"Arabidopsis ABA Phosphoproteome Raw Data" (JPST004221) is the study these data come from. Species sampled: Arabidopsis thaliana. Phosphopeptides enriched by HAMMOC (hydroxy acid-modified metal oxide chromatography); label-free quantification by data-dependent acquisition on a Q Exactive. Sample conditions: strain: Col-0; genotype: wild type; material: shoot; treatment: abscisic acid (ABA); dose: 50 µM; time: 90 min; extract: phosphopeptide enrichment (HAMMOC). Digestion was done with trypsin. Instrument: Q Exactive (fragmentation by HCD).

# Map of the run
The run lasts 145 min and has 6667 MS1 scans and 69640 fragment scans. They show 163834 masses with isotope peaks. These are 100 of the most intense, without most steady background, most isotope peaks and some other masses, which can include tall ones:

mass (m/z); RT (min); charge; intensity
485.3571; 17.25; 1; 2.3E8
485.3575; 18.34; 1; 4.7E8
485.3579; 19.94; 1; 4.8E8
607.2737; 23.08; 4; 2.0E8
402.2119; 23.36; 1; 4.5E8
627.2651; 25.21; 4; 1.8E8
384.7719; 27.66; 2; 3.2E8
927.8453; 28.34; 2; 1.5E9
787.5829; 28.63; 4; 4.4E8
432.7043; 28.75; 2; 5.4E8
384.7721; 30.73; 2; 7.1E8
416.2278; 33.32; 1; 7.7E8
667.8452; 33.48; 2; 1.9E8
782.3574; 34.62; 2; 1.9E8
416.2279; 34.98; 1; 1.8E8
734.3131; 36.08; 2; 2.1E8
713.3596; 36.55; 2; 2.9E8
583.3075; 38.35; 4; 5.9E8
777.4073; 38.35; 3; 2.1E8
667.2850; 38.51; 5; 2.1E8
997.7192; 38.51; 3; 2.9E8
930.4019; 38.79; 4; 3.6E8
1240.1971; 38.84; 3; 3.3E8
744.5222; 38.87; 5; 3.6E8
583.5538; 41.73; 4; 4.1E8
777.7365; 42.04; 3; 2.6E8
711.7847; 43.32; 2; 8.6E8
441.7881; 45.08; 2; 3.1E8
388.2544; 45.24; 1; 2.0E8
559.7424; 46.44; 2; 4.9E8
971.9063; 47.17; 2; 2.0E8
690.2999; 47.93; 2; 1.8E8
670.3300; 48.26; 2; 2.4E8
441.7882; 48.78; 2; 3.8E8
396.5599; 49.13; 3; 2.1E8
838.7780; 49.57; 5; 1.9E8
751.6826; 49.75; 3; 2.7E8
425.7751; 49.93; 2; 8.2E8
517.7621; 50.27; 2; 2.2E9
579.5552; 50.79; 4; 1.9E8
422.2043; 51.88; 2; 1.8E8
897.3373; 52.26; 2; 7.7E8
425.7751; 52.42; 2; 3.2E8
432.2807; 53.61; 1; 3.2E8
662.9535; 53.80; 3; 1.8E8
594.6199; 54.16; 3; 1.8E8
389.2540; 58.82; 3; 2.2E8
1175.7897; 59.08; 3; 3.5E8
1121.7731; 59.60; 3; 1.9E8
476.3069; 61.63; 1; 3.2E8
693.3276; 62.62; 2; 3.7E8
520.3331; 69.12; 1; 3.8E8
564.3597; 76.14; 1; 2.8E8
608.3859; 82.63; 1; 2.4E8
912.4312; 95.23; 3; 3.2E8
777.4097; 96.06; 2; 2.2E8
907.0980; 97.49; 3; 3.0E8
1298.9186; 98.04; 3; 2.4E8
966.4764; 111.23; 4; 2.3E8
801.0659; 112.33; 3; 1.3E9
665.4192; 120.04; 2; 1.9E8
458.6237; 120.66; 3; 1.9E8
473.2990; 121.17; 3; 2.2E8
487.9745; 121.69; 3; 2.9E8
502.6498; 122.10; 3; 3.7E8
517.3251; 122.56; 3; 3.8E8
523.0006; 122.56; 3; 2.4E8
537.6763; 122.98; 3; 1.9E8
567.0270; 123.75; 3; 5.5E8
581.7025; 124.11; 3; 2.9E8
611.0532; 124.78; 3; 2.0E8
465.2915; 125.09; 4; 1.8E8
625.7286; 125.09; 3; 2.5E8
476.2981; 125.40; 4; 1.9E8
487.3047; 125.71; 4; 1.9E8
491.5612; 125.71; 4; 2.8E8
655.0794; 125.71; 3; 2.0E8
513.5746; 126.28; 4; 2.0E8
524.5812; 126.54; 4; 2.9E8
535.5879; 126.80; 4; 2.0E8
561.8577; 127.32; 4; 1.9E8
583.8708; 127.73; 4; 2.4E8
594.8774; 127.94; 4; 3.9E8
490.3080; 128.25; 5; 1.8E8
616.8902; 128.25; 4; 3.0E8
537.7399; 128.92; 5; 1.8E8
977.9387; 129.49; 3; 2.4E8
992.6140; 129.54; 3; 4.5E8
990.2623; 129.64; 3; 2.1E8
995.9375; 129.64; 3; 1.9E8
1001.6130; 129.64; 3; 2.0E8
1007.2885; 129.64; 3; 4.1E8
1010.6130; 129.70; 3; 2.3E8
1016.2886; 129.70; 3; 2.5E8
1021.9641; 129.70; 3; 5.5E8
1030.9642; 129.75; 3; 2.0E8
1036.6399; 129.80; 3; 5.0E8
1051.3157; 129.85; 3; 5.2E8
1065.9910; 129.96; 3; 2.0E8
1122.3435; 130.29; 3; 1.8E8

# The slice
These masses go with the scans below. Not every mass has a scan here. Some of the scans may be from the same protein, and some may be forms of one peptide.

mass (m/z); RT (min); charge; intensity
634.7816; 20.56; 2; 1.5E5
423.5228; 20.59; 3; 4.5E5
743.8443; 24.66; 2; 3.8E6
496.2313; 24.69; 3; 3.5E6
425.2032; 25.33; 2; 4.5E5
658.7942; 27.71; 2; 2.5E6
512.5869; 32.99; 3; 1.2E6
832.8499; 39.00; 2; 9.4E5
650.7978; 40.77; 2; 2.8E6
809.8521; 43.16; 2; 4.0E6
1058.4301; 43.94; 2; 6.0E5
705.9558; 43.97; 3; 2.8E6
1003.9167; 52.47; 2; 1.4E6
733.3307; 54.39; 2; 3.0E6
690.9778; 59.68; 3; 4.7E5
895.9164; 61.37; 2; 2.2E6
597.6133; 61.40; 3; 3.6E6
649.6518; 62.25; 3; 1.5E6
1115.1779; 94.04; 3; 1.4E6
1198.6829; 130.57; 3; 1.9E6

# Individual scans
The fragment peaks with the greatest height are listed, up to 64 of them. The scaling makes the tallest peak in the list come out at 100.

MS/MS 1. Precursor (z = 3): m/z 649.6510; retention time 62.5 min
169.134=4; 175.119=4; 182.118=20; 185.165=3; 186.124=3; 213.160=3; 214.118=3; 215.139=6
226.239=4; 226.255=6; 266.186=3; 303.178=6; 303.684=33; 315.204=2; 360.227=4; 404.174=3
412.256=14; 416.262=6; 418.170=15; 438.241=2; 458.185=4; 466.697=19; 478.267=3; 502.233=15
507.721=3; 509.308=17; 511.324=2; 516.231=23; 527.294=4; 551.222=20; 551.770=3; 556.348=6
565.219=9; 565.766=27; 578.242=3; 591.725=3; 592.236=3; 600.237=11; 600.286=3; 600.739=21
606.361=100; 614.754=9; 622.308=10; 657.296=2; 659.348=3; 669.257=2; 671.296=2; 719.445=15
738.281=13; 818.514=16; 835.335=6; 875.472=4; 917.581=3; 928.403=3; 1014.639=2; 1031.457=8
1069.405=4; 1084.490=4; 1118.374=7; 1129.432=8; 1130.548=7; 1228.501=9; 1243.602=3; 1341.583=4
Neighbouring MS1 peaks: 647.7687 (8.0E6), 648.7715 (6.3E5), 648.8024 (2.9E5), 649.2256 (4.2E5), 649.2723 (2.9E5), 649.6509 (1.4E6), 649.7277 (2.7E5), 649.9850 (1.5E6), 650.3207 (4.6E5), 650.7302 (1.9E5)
Peak labels: y3 (315.204); y4 (412.256); y5 (509.308); y6 (606.361); y6^2+ (303.684); y7 (719.445); y7^2+ (360.227); y8 (818.514); y9 (917.581); y10 (1014.639); y11^2+ (556.348); b7 (669.257); b11 (1129.432); b11^2+ (565.219); b12 (1228.501); b12^2+ (614.754); b13 (1341.583); b13^2+ (671.296); b8-98 (738.281); b9-98 (835.335); b9-98^2+ (418.170); b10-98^2+ (466.697); b11-98 (1031.457); b11-98^2+ (516.231); b12-98^2+ (565.766); b13-98 (1243.602); b13-98^2+ (622.308); internal-VI-28 (185.165); internal-VI (213.160)
Best candidate: GGDSHSQS(+79.97)PPVVIPPPPAK
P(correct): 98%
Protein: TOM1-like protein 5 (TOL5, Q9FFQ0)

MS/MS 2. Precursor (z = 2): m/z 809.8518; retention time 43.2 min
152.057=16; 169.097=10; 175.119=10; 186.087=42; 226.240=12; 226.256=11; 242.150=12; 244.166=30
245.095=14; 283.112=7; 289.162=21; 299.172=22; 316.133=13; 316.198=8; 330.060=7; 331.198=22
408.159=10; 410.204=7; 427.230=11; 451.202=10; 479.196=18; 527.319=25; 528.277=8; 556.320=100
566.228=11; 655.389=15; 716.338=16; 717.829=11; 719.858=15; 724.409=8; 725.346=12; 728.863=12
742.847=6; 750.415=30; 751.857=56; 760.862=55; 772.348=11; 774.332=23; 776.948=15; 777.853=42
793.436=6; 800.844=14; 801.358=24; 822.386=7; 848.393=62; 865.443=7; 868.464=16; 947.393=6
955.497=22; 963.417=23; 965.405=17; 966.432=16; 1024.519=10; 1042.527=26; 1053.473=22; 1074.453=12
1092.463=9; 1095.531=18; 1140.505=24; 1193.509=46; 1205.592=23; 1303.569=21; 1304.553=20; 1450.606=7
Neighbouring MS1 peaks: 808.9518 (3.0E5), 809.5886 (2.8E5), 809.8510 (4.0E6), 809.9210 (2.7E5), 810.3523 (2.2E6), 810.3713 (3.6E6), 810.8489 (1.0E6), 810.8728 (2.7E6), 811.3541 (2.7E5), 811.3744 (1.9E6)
Peak labels: y1 (175.119); y2 (289.162); y5 (556.320); y6 (655.389); y7 (822.386); y9 (966.432); y10 (1053.473); y11 (1140.505); y12 (1303.569); y13 (1450.606); y14^2+ (774.332); b2 (169.097); b3 (316.133); b4 (479.196); b5 (566.228); y7-98 (724.409); y9-98 (868.464); y10-98 (955.497); y11-98 (1042.527); y12-98 (1205.592); y14-98^2+ (725.346); b10-98 (965.405); a4 (451.202); parent-98^2+ (760.862); parent-64^2+ (777.853); parent-18^2+ (800.844); internal-PM(+15.99) (245.095); internal-PM(+15.99)Y (408.159)
Best candidate: APM(+15.99)YSSGSS(+79.97)VPAVNR
P(correct): 98%
Protein: Flocculation FLO11-like protein (AXX17_At2g37080, A0A178VZ51)

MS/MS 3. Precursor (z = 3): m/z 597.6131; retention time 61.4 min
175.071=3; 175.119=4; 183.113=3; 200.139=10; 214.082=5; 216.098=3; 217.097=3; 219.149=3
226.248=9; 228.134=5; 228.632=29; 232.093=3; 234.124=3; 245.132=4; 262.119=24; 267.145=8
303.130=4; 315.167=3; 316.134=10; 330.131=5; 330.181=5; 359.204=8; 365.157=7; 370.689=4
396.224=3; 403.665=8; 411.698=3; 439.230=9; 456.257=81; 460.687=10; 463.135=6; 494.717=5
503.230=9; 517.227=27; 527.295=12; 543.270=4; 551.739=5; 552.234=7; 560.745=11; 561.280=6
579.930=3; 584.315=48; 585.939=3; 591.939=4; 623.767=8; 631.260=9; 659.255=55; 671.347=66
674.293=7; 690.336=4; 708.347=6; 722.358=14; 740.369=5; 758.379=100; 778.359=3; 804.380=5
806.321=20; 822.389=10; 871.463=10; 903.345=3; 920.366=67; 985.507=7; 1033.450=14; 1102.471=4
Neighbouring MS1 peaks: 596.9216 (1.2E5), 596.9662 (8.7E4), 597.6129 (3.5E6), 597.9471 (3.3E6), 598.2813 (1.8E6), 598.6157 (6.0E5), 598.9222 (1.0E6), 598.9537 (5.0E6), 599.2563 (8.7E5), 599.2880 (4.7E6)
Peak labels: y1 (175.119); y3 (359.204); y4 (456.257); y4^2+ (228.632); y5 (527.295); y6 (584.315); y7 (671.347); y8 (758.379); y9 (871.463); y10 (985.507); b4 (463.135); b6 (659.255); b6^2+ (330.131); b7 (806.321); b7^2+ (403.665); b8 (920.366); b8^2+ (460.687); b9 (1033.450); b9^2+ (517.227); b10^2+ (560.745); y4-17 (439.230); y8-18 (740.369); y8-18^2+ (370.689); b4-98 (365.157); b6-98 (561.280); b7-98 (708.347); b8-98 (822.389); b8-17 (903.345); b8-98^2+ (411.698); b10-18 (1102.471); b10-18^2+ (551.739); b10-17^2+ (552.234); b12-18^2+ (623.767); a6 (631.260); parent-17^3+ (591.939); internal-SS (175.071); internal-NI-28 (200.139); internal-SSG-18 (214.082); internal-SGA (216.098); internal-NI (228.134); internal-SSG (232.093); internal-FN-28 (234.124); internal-FN (262.119); internal-SSGA (303.130); internal-NIS (315.167)
Best candidate: HGTS(+79.97)PVFNISSGAPPSR
P(correct): 85%
Other possibilities: HGT(+79.97)SPVFNISSGAPPSR [10%]
Localization is not certain.
Protein: Flocculation FLO11-like protein (AXX17_At2g37080, A0A178VZ51)

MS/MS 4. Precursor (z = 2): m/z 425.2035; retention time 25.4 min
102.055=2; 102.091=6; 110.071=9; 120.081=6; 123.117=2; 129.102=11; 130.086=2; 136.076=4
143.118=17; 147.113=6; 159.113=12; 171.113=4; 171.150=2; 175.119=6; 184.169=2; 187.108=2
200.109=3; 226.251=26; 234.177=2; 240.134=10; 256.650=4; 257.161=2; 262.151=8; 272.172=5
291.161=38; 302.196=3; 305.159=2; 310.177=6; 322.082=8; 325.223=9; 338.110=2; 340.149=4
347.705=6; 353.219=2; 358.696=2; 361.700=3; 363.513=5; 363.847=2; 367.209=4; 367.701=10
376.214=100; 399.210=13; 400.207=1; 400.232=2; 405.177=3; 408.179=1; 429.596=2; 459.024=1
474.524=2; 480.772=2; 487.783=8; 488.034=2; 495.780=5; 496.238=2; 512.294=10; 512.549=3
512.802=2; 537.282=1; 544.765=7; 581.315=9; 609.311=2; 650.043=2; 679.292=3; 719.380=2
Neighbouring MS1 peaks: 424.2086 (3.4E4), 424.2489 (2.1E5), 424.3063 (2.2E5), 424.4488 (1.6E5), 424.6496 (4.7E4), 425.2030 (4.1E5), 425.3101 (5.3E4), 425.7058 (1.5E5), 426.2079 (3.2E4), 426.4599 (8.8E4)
Peak labels: y1 (175.119); y2 (262.151); y3 (399.210); y4 (512.294); y4^2+ (256.650); y5 (679.292); y5^2+ (340.149); b2 (171.113); b3 (338.110); y5-98 (581.315); y5-98^2+ (291.161); y6-98^2+ (347.705); b3-98 (240.134); b4-98 (353.219); a2 (143.118); parent-98^2+ (376.214); imm(H) (110.071)
Best candidate: GLS(+79.97)LHSR
P(correct): 99%
Protein: TOM1-like protein 5 (TOL5, Q9FFQ0)

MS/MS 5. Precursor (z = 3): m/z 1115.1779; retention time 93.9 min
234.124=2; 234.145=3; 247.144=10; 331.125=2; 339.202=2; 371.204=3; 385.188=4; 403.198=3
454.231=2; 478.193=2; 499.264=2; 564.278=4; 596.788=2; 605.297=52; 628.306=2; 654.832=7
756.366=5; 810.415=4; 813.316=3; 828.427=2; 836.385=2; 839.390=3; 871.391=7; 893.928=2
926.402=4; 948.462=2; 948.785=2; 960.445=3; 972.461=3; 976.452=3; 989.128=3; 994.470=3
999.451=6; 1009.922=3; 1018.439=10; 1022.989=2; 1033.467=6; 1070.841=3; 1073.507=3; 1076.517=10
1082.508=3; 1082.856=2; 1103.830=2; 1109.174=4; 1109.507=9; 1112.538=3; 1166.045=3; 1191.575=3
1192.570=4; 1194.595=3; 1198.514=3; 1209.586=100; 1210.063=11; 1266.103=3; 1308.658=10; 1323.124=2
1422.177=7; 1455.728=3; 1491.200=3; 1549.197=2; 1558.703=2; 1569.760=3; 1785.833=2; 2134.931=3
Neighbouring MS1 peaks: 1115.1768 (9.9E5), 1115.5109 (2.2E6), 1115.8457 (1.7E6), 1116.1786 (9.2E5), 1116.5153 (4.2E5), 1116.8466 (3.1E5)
Peak labels: y2 (234.145); y3 (371.204); y4 (499.264); y5 (628.306); y6 (756.366); y7 (871.391); y8 (999.451); y9 (1112.538); y10 (1209.586); y10^2+ (605.297); y11 (1308.658); y11^2+ (654.832); y12 (1455.728); y13 (1569.760); y15 (1785.833); y17^2+ (972.461); y18^2+ (1022.989); y19^2+ (1073.507); y21^2+ (1166.045); y23^2+ (1266.103); y24^2+ (1323.124); y26^2+ (1422.177); y28^2+ (1549.197); b2 (247.144); b7 (813.316); b8 (926.402); b11 (1198.514); b20 (2134.931); y10-18 (1191.575); y10-17 (1192.570); y10-17^2+ (596.788); b4-98 (403.198); b8-98 (828.427); parent-98^3+ (1082.508); parent-18^3+ (1109.174); parent-17^3+ (1109.507); internal-SEN (331.125); internal-PLQ (339.202); internal-PLQD (454.231); internal-SENF (478.193)
Best candidate: FVSS(+79.97)PTNLSNATTSASENFVPLQDQEQHSK
P(correct): 80%
Other possibilities: FVS(+79.97)SPTNLSNATTSASENFVPLQDQEQHSK [15%]
Localization is not certain.
Protein: Knl1 C-terminal RWD domain-containing protein (At2g04235, F4IV62)

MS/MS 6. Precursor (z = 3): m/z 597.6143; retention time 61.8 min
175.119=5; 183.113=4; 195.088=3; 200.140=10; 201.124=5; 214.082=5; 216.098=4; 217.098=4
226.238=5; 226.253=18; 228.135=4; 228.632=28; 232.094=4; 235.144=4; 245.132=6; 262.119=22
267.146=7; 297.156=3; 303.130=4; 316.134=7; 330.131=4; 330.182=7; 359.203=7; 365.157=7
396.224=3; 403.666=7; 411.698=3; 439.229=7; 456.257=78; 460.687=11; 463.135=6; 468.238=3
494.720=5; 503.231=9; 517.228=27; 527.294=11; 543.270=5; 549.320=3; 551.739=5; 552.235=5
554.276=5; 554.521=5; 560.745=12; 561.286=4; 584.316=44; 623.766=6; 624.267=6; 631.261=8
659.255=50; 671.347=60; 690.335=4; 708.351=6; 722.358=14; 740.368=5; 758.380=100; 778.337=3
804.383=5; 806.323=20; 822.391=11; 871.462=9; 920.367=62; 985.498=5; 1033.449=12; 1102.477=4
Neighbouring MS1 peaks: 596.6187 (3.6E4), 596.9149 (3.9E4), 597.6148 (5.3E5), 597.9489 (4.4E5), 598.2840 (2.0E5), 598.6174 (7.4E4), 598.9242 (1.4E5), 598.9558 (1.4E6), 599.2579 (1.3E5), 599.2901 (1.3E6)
Same precursor as scan 3 and at about the same time. Recurring here: that scan's y4, y4^2+, y5, y6, y7, y8, y9 and y10.
Peak labels: y1 (175.119); y3 (359.203); y4 (456.257); y4^2+ (228.632); y5 (527.294); y6 (584.316); y7 (671.347); y8 (758.380); y9 (871.462); y10 (985.498); b2 (195.088); b4 (463.135); b6 (659.255); b6^2+ (330.131); b7 (806.323); b7^2+ (403.666); b8 (920.367); b8^2+ (460.687); b9 (1033.449); b9^2+ (517.228); b10^2+ (560.745); y4-17 (439.229); y8-18 (740.368); b4-98 (365.157); b7-98 (708.351); b8-98 (822.391); b8-98^2+ (411.698); b9-98^2+ (468.238); b10-18 (1102.477); b10-18^2+ (551.739); b10-17^2+ (552.235); b12-18^2+ (623.766); a6 (631.261); internal-IS-18 (183.113); internal-NI-28 (200.140); internal-IS (201.124); internal-SSG-18 (214.082); internal-SGA (216.098); internal-NI (228.135); internal-SSG (232.094); internal-FN (262.119); internal-SSGA (303.130); b12-18^2+ isotope (624.267)
Best candidate: HGTS(+79.97)PVFNISSGAPPSR
P(correct): 85%
Other possibilities: HGT(+79.97)SPVFNISSGAPPSR [15%]
Localization is not certain.
Protein: Flocculation FLO11-like protein (AXX17_At2g37080, A0A178VZ51)

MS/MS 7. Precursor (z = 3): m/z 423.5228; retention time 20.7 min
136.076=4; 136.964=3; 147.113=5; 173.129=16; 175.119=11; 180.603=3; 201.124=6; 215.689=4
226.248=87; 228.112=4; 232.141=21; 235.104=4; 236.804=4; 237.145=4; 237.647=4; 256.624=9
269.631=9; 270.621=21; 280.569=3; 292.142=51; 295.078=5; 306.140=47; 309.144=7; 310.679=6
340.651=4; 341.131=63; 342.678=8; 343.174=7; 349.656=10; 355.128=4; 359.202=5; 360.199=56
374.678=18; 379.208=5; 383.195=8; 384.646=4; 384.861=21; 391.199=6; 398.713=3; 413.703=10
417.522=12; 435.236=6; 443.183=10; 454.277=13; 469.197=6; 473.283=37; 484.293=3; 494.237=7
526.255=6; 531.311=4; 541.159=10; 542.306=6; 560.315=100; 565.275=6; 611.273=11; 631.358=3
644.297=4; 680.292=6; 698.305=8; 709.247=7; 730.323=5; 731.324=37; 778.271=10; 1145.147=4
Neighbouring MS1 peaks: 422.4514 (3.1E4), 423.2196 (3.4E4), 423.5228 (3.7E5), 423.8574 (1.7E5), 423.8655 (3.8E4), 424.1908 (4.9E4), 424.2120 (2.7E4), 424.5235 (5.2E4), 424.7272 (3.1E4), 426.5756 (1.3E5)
Peak labels: y1 (175.119); y2 (232.141); y3 (360.199); y3^2+ (180.603); y4 (473.283); y4^2+ (237.145); y5 (560.315); y6 (631.358); y9^2+ (526.255); b4 (541.159); b6 (709.247); b6^2+ (355.128); y3-17 (343.174); y5-18 (542.306); b4-98 (443.183); b5-98^2+ (270.621); b6-98 (611.273); b6-98^2+ (306.140); b7-98 (698.305); b7-18 (778.271); b7-98^2+ (349.656); parent-18^3+ (417.522); internal-SL-28 (173.129); internal-SL (201.124)
Best candidate: GC(+57.02)RS(+79.97)PASLQGR
P(correct): 99%
Protein: Flocculation FLO11-like protein (AXX17_At2g37080, A0A178VZ51)

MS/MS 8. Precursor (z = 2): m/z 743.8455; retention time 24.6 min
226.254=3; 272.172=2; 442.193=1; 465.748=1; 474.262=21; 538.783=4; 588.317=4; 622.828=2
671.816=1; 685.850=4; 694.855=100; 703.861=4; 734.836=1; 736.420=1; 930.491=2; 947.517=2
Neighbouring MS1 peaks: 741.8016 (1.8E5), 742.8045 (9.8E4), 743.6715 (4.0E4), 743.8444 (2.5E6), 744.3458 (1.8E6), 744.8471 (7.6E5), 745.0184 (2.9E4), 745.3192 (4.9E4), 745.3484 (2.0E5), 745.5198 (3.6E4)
Peak labels: y2 (272.172); y7 (736.420); y10 (947.517); y10^2+ (474.262); y11^2+ (538.783); y12^2+ (588.317); y13^2+ (671.816); y10-17 (930.491); y10-17^2+ (465.748); y13-98^2+ (622.828); b5-98 (442.193); parent-98^2+ (694.855); parent-18^2+ (734.836)
Best candidate: SGS(+79.97)VEPGGPPGGRPR
P(correct): 90%
Protein: Flocculation FLO11-like protein (AXX17_At2g37080, A0A178VZ51)

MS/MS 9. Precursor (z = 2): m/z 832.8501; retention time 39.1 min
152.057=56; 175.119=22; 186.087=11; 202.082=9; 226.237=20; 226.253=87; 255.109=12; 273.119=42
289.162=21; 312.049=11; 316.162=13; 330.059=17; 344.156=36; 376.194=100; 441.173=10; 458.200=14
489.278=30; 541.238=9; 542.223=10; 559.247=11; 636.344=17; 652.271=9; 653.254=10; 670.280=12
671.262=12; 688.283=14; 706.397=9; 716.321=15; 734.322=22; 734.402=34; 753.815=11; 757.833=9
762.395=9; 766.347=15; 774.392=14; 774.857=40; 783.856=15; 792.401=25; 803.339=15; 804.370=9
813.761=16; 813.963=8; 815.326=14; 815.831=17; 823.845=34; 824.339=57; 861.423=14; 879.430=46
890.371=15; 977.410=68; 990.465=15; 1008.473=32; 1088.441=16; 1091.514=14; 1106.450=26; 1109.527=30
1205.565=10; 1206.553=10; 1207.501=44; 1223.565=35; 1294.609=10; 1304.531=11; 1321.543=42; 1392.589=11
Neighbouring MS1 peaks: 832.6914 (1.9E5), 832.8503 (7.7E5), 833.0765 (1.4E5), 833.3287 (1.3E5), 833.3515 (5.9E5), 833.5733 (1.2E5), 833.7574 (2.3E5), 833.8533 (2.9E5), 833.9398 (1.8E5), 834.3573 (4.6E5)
Peak labels: y1 (175.119); y2 (289.162); y3 (376.194); y4 (489.278); y5 (636.344); y6 (803.339); y7 (890.371); y8 (977.410); y9 (1106.450); y10 (1207.501); y11 (1321.543); y12 (1392.589); y13^2+ (753.815); b3 (273.119); b4 (344.156); b5 (458.200); b6 (559.247); b7 (688.283); y7-98 (792.401); y8-98 (879.430); y9-98 (1008.473); y9-18 (1088.441); y10-98 (1109.527); y11-98 (1223.565); y11-18^2+ (652.271); y12-98 (1294.609); b3-18 (255.109); b5-17 (441.173); b6-18 (541.238); b6-17 (542.223); b7-18 (670.280); b7-17 (671.262); a4 (316.162); parent-98^2+ (783.856); parent-18^2+ (823.845); parent-17^2+ (824.339); internal-NA (186.087); internal-SN (202.082)
Best candidate: ASNANTESSS(+79.97)FISNR
P(correct): 80%
Other possibilities: ASNANTESS(+79.97)SFISNR [15%]
Localization is not certain.
Protein: TOM1-like protein 5 (TOL5, Q9FFQ0)

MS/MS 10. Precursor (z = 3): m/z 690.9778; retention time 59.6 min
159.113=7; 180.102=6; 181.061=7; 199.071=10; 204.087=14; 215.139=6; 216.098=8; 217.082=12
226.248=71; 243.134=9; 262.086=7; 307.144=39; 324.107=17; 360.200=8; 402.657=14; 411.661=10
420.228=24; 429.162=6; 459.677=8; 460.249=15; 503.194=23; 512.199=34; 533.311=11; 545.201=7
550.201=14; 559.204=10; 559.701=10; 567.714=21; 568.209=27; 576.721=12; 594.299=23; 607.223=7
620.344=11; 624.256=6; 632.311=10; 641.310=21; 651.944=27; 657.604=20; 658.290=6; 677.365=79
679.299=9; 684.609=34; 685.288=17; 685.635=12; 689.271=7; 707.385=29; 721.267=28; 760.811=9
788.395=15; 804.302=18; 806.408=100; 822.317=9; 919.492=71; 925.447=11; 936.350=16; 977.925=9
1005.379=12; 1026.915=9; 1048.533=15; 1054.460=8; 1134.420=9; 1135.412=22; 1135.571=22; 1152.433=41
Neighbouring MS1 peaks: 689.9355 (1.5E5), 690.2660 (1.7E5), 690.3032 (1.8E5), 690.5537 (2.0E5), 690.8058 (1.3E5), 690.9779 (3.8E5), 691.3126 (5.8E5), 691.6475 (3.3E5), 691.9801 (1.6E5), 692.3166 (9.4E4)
Peak labels: y2 (307.144); y3 (420.228); y4 (533.311); y5 (620.344); y6 (677.365); y7 (806.408); y8 (919.492); y8^2+ (460.249); y9 (1048.533); y10 (1135.571); b2 (324.107); b4 (550.201); b5 (607.223); b6 (721.267); b7 (822.317); b7^2+ (411.661); b8 (936.350); b9^2+ (512.199); b10 (1152.433); b10^2+ (576.721); y7-18 (788.395); b7-18 (804.302); b7-18^2+ (402.657); b8-18^2+ (459.677); b9-18 (1005.379); b9-18^2+ (503.194); b10-98 (1054.460); b10-18 (1134.420); b10-17 (1135.412); b10-18^2+ (567.714); b10-17^2+ (568.209); b11-18^2+ (624.256); b12-17^2+ (689.271); b14-18^2+ (760.811); internal-SE-18 (199.071); internal-EI-28 (215.139); internal-NT (216.098); internal-SE (217.082); internal-EI (243.134)
Best candidate: RS(+79.97)PEGNTNSEIEGSLLC(+57.02)K
P(correct): 99%
Protein: Knl1 C-terminal RWD domain-containing protein (At2g04235, F4IV62)

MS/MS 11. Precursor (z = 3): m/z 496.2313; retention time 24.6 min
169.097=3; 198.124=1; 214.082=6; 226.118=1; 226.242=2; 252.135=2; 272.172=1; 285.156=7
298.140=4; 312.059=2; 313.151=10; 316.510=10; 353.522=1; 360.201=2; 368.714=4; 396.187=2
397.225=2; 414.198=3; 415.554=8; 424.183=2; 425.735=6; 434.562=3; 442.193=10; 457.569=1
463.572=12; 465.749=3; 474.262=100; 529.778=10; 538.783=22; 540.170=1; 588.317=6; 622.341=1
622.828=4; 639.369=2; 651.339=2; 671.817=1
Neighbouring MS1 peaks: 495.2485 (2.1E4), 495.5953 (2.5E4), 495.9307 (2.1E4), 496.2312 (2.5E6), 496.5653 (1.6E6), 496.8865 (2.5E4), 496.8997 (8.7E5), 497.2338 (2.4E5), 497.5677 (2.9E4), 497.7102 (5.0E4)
Same neutral mass as scan 8, in a different charge state and at about the same time. Recurring here: scan 8's y2, y10^2+, y11^2+, y12^2+ and y13^2+.
Peak labels: y2 (272.172); y6 (639.369); y7^2+ (368.714); y8^2+ (397.225); y9^2+ (425.735); y10^2+ (474.262); y11^2+ (538.783); y12^2+ (588.317); y13^2+ (671.817); b3 (312.059); b5 (540.170); y6-17 (622.341); y7-17^2+ (360.201); y10-17^2+ (465.749); y11-18^2+ (529.778); y13-98^2+ (622.828); y14-98^2+ (651.339); b3-98 (214.082); b4-98 (313.151); b5-98 (442.193); parent-98^3+ (463.572); internal-GPP (252.135)
Best candidate: SGS(+79.97)VEPGGPPGGRPR
P(correct): 99%
Protein: Flocculation FLO11-like protein (AXX17_At2g37080, A0A178VZ51)

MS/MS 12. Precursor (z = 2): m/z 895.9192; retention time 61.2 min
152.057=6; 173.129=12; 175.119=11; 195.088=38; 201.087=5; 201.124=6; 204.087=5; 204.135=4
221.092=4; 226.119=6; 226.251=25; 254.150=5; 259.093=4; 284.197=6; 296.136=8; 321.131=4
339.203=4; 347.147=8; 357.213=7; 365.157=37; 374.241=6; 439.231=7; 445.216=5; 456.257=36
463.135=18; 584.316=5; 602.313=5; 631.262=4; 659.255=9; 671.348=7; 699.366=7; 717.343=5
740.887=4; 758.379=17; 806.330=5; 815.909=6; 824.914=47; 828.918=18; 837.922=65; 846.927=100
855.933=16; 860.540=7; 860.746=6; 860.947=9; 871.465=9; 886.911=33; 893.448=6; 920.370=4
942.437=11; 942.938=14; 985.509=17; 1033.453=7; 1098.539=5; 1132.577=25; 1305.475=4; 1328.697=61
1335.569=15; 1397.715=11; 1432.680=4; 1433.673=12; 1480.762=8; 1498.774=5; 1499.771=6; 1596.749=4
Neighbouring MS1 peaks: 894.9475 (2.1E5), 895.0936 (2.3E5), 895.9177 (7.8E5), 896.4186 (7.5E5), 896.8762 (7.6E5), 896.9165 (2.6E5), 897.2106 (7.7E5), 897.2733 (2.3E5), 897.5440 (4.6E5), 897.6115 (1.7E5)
The same neutral mass as scan 6, in a different charge state. Shared peaks include scan 6's b9, y1, y4, y6, y7, y8, y9 and y10.
Peak labels: y1 (175.119); y4 (456.257); y6 (584.316); y7 (671.348); y8 (758.379); y9 (871.465); y10 (985.509); y11 (1132.577); y13 (1328.697); y15 (1596.749); b2 (195.088); b3 (296.136); b4 (463.135); b6 (659.255); b7 (806.330); b8 (920.370); b9 (1033.453); b13 (1335.569); y4-17 (439.231); y14-98 (1397.715); y14-98^2+ (699.366); y15-98 (1498.774); b4-98 (365.157); a6 (631.262); parent-98^2+ (846.927); parent-18^2+ (886.911); internal-IS-28 (173.129); internal-IS (201.124); internal-GAP (226.119); y15-98 isotope (1499.771)
Best candidate: HGTS(+79.97)PVFNISSGAPPSR
P(correct): 99%
Protein: Flocculation FLO11-like protein (AXX17_At2g37080, A0A178VZ51)

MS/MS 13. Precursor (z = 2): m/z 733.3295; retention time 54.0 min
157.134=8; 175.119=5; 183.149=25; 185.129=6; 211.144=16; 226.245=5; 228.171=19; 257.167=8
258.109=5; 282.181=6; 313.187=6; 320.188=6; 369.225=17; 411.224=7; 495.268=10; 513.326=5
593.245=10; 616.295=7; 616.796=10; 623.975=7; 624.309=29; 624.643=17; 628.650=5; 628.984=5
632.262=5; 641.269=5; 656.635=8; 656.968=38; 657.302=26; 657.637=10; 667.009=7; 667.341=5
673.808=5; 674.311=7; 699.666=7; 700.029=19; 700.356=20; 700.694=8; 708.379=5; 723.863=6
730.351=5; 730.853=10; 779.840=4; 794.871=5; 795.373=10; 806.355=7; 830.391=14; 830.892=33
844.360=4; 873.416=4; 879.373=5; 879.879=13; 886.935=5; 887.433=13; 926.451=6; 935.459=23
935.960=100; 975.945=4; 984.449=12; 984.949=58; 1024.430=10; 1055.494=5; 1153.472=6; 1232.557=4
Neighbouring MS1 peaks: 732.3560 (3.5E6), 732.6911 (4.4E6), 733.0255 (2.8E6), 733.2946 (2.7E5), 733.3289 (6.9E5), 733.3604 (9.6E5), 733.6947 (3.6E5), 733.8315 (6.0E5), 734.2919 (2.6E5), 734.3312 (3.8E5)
Peak labels: y1 (175.119); y3 (369.225); y5 (593.245); y7 (806.355); y9 (1024.430); y10 (1153.472); y11^2+ (641.269); b2 (185.129); b3 (313.187); b8 (873.416); y5-98 (495.268); y7-98 (708.379); y9-98 (926.451); y10-98 (1055.494); y11-18^2+ (632.262); a2 (157.134)
Best candidate: ALQESMNVGS(+79.97)PPR
P(correct): 99%
Protein: Protein DA1-related 1 (DAR1, Q8W4F0)

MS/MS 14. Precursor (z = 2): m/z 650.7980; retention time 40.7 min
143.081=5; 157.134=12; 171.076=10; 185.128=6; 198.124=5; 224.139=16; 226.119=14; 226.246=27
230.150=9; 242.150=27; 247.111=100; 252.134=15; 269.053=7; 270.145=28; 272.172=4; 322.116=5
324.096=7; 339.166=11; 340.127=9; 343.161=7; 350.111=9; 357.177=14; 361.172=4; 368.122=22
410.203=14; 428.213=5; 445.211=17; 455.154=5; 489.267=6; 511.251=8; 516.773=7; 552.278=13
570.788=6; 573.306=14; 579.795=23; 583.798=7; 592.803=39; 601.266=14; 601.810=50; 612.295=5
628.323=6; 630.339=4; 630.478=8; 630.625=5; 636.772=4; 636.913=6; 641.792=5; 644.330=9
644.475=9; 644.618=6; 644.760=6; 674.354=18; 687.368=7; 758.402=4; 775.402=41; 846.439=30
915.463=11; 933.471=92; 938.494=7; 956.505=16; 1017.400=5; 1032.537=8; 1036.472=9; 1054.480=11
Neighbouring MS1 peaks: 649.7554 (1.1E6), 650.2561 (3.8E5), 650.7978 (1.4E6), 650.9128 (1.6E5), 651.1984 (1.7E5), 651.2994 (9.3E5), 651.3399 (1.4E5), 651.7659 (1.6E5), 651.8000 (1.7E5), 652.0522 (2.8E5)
Peak labels: y2 (247.111); y4 (445.211); y5 (573.306); y6 (674.354); y7 (775.402); y8 (846.439); y9 (933.471); y10 (1032.537); y10^2+ (516.773); b2 (269.053); b3 (368.122); b4 (455.154); b10 (1054.480); y9-18 (915.463); b2-98 (171.076); b3-98 (270.145); b3-18 (350.111); b4-98 (357.177); b5-98 (428.213); b8-98 (758.402); b10-98 (956.505); b10-18 (1036.472); a3 (340.127); parent-98^2+ (601.810); parent-18^2+ (641.792); internal-TK (230.150); internal-SATT (361.172)
Best candidate: S(+79.97)TVSATTKPTPM
P(correct): 80%
Other possibilities: ST(+79.97)VSATTKPTPM [15%]
Localization is not certain.
Protein: Flocculation FLO11-like protein (AXX17_At2g37080, A0A178VZ51)

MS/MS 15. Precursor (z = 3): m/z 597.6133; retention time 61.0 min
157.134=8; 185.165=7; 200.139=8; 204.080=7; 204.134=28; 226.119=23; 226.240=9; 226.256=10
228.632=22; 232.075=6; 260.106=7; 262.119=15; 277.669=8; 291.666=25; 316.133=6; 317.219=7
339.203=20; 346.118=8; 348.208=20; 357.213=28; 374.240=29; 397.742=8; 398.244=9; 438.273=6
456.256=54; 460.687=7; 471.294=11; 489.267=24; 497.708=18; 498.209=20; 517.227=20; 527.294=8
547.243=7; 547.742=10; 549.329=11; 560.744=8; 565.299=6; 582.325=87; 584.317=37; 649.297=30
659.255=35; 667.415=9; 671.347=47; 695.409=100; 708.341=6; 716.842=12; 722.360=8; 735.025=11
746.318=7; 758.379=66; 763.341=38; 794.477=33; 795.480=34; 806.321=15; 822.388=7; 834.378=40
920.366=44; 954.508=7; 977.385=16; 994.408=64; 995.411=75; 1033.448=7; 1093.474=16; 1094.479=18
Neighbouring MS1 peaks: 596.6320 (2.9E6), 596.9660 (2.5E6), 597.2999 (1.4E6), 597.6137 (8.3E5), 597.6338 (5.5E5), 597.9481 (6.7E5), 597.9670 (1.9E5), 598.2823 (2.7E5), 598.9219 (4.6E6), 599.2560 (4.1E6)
The same precursor as scan 3 and at about the same time. Recurring here: scan 3's b9^2+, b10^2+, y4, y4^2+, y5, y6, y7 and y8.
Peak labels: y4 (456.256); y4^2+ (228.632); y5 (527.294); y6 (584.317); y7 (671.347); y8 (758.379); b6 (659.255); b7 (806.321); b8 (920.366); b8^2+ (460.687); b9 (1033.448); b9^2+ (517.227); b10^2+ (560.744); b7-98 (708.341); b8-98 (822.388); internal-GAP (226.119)
Best candidate: HGTS(+79.97)PVFNISSGAPPSR
P(correct): 85%
Other possibilities: HGT(+79.97)SPVFNISSGAPPSR [15%]
Localization is not certain.
Protein: Flocculation FLO11-like protein (AXX17_At2g37080, A0A178VZ51)

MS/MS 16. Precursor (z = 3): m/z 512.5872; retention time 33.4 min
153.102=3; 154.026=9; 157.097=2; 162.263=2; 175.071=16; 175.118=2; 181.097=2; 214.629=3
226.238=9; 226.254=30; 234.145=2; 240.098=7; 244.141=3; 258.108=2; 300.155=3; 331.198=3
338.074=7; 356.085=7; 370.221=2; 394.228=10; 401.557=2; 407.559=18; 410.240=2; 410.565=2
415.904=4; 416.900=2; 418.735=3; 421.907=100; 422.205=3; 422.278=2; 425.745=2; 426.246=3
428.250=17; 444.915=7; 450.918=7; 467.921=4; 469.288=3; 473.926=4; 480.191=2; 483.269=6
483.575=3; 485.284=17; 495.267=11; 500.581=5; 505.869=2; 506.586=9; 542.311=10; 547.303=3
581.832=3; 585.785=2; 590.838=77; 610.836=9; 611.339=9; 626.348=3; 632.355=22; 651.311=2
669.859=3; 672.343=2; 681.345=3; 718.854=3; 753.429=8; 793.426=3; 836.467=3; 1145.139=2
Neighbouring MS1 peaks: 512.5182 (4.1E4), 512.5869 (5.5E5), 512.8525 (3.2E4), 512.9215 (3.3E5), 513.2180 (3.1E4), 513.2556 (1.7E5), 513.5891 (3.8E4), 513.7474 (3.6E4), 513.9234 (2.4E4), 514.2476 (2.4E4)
Peak labels: y2 (234.145); y3 (331.198); y4 (428.250); y4^2+ (214.629); y7^2+ (370.221); y10^2+ (542.311); y11^2+ (590.838); y11^3+ (394.228); y12^2+ (681.345); y13^3+ (483.575); b2 (175.071); b3 (356.085); y3-18^2+ (157.097); y4-18 (410.240); y11-18^2+ (581.832); y12-98^2+ (632.355); y12-18^2+ (672.343); b3-98 (258.108); b3-18 (338.074); parent-18^3+ (506.586)
Best candidate: SST(+79.97)PTSRPTLPPSK
P(correct): 99%
Protein: Flocculation FLO11-like protein (AXX17_At2g37080, A0A178VZ51)

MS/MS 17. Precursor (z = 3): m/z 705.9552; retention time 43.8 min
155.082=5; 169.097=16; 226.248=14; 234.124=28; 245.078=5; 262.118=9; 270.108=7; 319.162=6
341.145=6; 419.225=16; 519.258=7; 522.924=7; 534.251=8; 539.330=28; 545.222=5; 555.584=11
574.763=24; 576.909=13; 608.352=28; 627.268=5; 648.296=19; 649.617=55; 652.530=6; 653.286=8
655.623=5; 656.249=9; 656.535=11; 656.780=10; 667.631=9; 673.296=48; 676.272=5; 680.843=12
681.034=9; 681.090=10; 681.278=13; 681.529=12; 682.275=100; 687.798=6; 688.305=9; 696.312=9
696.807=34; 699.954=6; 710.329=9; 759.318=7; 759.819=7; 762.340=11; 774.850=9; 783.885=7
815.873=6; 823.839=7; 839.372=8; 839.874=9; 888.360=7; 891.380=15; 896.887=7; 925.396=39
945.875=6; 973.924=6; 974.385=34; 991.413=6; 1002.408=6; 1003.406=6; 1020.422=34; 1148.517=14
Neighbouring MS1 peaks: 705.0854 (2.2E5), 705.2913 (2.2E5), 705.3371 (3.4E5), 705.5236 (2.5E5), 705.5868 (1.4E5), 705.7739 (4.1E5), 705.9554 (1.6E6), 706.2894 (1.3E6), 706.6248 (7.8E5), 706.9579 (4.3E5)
Peak labels: y3 (319.162); y9^2+ (545.222); y13^2+ (759.318); y14^2+ (823.839); y15^2+ (888.360); y16^2+ (945.875); y17^2+ (974.385); y18^3+ (682.275); b2 (169.097); b4 (341.145); y13-98^2+ (710.329); y14-98^2+ (774.850); y15-98^2+ (839.372); y16-98^2+ (896.887); y17-98^2+ (925.396); y18-98^2+ (973.924); parent-98^3+ (673.296); parent-18^3+ (699.954); internal-PGD (270.108); y13^2+ isotope (759.819); y15-98^2+ isotope (839.874)
Best candidate: APGDEEAEVEDRGS(+79.97)QFGDK
P(correct): 90%
Protein: AIG1-type G domain-containing protein (AXX17_At4g18510, A0A178V183)

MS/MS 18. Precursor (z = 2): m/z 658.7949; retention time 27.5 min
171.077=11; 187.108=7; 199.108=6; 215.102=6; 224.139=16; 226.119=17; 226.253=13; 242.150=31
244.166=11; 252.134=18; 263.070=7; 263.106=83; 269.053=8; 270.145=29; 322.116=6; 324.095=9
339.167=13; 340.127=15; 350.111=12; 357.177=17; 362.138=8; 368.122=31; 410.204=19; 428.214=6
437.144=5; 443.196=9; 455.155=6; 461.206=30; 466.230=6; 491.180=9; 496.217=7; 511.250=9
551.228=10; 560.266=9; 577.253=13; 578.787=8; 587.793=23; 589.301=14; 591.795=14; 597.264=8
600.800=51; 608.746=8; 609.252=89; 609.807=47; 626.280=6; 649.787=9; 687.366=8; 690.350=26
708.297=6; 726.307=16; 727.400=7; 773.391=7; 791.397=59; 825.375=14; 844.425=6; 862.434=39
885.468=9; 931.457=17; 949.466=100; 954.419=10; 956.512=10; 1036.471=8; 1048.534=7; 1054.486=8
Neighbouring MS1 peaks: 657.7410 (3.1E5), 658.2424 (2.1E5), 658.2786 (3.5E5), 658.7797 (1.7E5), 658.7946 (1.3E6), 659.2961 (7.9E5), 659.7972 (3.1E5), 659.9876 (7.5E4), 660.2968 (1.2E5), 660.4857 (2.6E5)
Peak labels: y2 (263.106); y4 (461.206); y5 (589.301); y6 (690.350); y7 (791.397); y8 (862.434); y9 (949.466); y10 (1048.534); b2 (269.053); b3 (368.122); b4 (455.155); b10 (1054.486); y2-64 (199.108); y4-18 (443.196); y7-64 (727.400); y7-18 (773.391); y8-18 (844.425); y9-64 (885.468); y9-18 (931.457); y9-18^2+ (466.230); b2-98 (171.077); b3-98 (270.145); b3-18 (350.111); b4-98 (357.177); b4-18 (437.144); b5-98 (428.214); b10-98 (956.512); b10-18 (1036.471); a3 (340.127); parent-98^2+ (609.807); parent-18^2+ (649.787); internal-VS (187.108)
Best candidate: S(+79.97)TVSATTKPTPM(+15.99)
P(correct): 55%
Other possibilities: ST(+79.97)VSATTKPTPM(+15.99) [45%]
Localization is not certain.
Protein: Flocculation FLO11-like protein (AXX17_At2g37080, A0A178VZ51)

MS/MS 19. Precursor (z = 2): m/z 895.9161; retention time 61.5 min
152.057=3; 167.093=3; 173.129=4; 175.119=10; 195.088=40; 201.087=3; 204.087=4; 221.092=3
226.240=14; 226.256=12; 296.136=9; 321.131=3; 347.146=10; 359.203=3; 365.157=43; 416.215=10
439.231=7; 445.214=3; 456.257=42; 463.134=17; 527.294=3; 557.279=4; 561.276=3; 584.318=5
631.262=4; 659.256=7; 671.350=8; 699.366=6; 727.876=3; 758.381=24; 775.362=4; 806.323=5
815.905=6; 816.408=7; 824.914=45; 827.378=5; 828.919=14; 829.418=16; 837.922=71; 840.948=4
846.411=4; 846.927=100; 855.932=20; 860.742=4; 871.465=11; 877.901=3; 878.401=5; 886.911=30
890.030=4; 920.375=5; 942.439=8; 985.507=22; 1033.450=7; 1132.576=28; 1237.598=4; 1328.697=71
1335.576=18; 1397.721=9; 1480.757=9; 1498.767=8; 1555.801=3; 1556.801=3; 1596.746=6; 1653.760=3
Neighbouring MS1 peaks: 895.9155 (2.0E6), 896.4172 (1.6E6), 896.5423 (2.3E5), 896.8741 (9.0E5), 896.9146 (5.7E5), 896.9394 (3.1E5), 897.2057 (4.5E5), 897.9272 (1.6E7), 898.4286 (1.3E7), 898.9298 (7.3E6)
The same neutral mass as scan 3, at another charge and at about the same time. Shared peaks include that scan's y3, y4, y5, y6, y7, y8, y9 and y10.
Peak labels: y1 (175.119); y3 (359.203); y4 (456.257); y5 (527.294); y6 (584.318); y7 (671.350); y8 (758.381); y9 (871.465); y10 (985.507); y11 (1132.576); y13 (1328.697); y15 (1596.746); y16 (1653.760); b2 (195.088); b3 (296.136); b4 (463.134); b6 (659.256); b7 (806.323); b8 (920.375); b9 (1033.450); b13 (1335.576); y4-17 (439.231); y14-98 (1397.721); y14-98^2+ (699.366); y15-98 (1498.767); y16-98 (1555.801); b4-98 (365.157); b6-98 (561.276); b13-98 (1237.598); a2 (167.093); a6 (631.262); parent-98^2+ (846.927); parent-18^2+ (886.911); y16-98 isotope (1556.801)
Best candidate: HGTS(+79.97)PVFNISSGAPPSR
P(correct): 99%
Protein: Flocculation FLO11-like protein (AXX17_At2g37080, A0A178VZ51)

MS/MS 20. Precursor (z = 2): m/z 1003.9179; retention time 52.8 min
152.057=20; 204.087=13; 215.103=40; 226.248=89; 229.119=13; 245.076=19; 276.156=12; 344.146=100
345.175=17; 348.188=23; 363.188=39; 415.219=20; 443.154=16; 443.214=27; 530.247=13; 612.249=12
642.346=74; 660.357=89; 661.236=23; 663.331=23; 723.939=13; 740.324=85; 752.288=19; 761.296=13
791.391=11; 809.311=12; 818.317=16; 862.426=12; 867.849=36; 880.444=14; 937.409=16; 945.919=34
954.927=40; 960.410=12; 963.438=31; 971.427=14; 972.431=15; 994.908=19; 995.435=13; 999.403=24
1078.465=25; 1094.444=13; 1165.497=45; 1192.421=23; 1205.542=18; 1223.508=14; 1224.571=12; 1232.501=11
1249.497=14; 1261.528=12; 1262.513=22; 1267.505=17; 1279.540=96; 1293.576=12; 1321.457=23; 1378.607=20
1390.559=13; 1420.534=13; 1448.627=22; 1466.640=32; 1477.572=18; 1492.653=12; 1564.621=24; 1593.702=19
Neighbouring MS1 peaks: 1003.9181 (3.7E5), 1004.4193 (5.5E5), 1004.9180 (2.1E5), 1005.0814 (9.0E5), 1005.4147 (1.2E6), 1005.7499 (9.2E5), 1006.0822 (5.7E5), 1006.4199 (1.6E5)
Peak labels: none made
Best candidate: not identified

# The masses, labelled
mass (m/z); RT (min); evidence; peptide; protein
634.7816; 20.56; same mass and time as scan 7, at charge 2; GC(+57.02)RS(+79.97)PASLQGR; Flocculation FLO11-like protein (A0A178VZ51)
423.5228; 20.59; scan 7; GC(+57.02)RS(+79.97)PASLQGR; Flocculation FLO11-like protein (A0A178VZ51)
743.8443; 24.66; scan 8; SGS(+79.97)VEPGGPPGGRPR; Flocculation FLO11-like protein (A0A178VZ51)
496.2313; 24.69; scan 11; SGS(+79.97)VEPGGPPGGRPR; Flocculation FLO11-like protein (A0A178VZ51)
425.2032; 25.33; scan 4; GLS(+79.97)LHSR; TOL5
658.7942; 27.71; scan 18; S(+79.97)TVSATTKPTPM(+15.99) (site uncertain); Flocculation FLO11-like protein (A0A178VZ51)
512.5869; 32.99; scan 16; SST(+79.97)PTSRPTLPPSK; Flocculation FLO11-like protein (A0A178VZ51)
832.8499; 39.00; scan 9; ASNANTESSS(+79.97)FISNR (site uncertain); TOL5
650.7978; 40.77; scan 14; S(+79.97)TVSATTKPTPM (site uncertain); Flocculation FLO11-like protein (A0A178VZ51)
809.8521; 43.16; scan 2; APM(+15.99)YSSGSS(+79.97)VPAVNR; Flocculation FLO11-like protein (A0A178VZ51)
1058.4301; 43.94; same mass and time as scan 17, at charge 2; APGDEEAEVEDRGS(+79.97)QFGDK; AIG1-type G domain-containing protein (A0A178V183)
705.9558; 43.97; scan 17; APGDEEAEVEDRGS(+79.97)QFGDK; AIG1-type G domain-containing protein (A0A178V183)
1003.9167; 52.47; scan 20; unlabelled; -
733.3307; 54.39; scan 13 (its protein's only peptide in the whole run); ALQESMNVGS(+79.97)PPR; DAR1 (rests on one peptide)
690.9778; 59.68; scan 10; RS(+79.97)PEGNTNSEIEGSLLC(+57.02)K; Knl1 C-terminal RWD domain-containing protein (F4IV62)
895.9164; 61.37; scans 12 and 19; HGTS(+79.97)PVFNISSGAPPSR; Flocculation FLO11-like protein (A0A178VZ51)
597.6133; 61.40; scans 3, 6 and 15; HGTS(+79.97)PVFNISSGAPPSR (site uncertain); Flocculation FLO11-like protein (A0A178VZ51)
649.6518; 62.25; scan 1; GGDSHSQS(+79.97)PPVVIPPPPAK; TOL5
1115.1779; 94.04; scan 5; FVSS(+79.97)PTNLSNATTSASENFVPLQDQEQHSK (site uncertain); Knl1 C-terminal RWD domain-containing protein (F4IV62)
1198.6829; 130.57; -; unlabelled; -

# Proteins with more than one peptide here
- Scans 1, 4 and 9: 3 peptides of TOM1-like protein 5 (TOL5, Q9FFQ0). These scans cover residues 302-316, 384-402 and 427-433 of its 447 residues.
- Scans 2, 3, 6, 7, 8, 11, 12, 14, 15, 16, 18 and 19: 6 peptides of Flocculation FLO11-like protein (AXX17_At2g37080, A0A178VZ51). These scans cover residues 68-84, 227-238, 295-308, 410-424, 435-449 and 597-607 of its 607 residues.
- Scans 5 and 10: 2 peptides of Knl1 C-terminal RWD domain-containing protein (At2g04235, F4IV62). These scans cover residues 599-616 and 630-659 of its 1253 residues.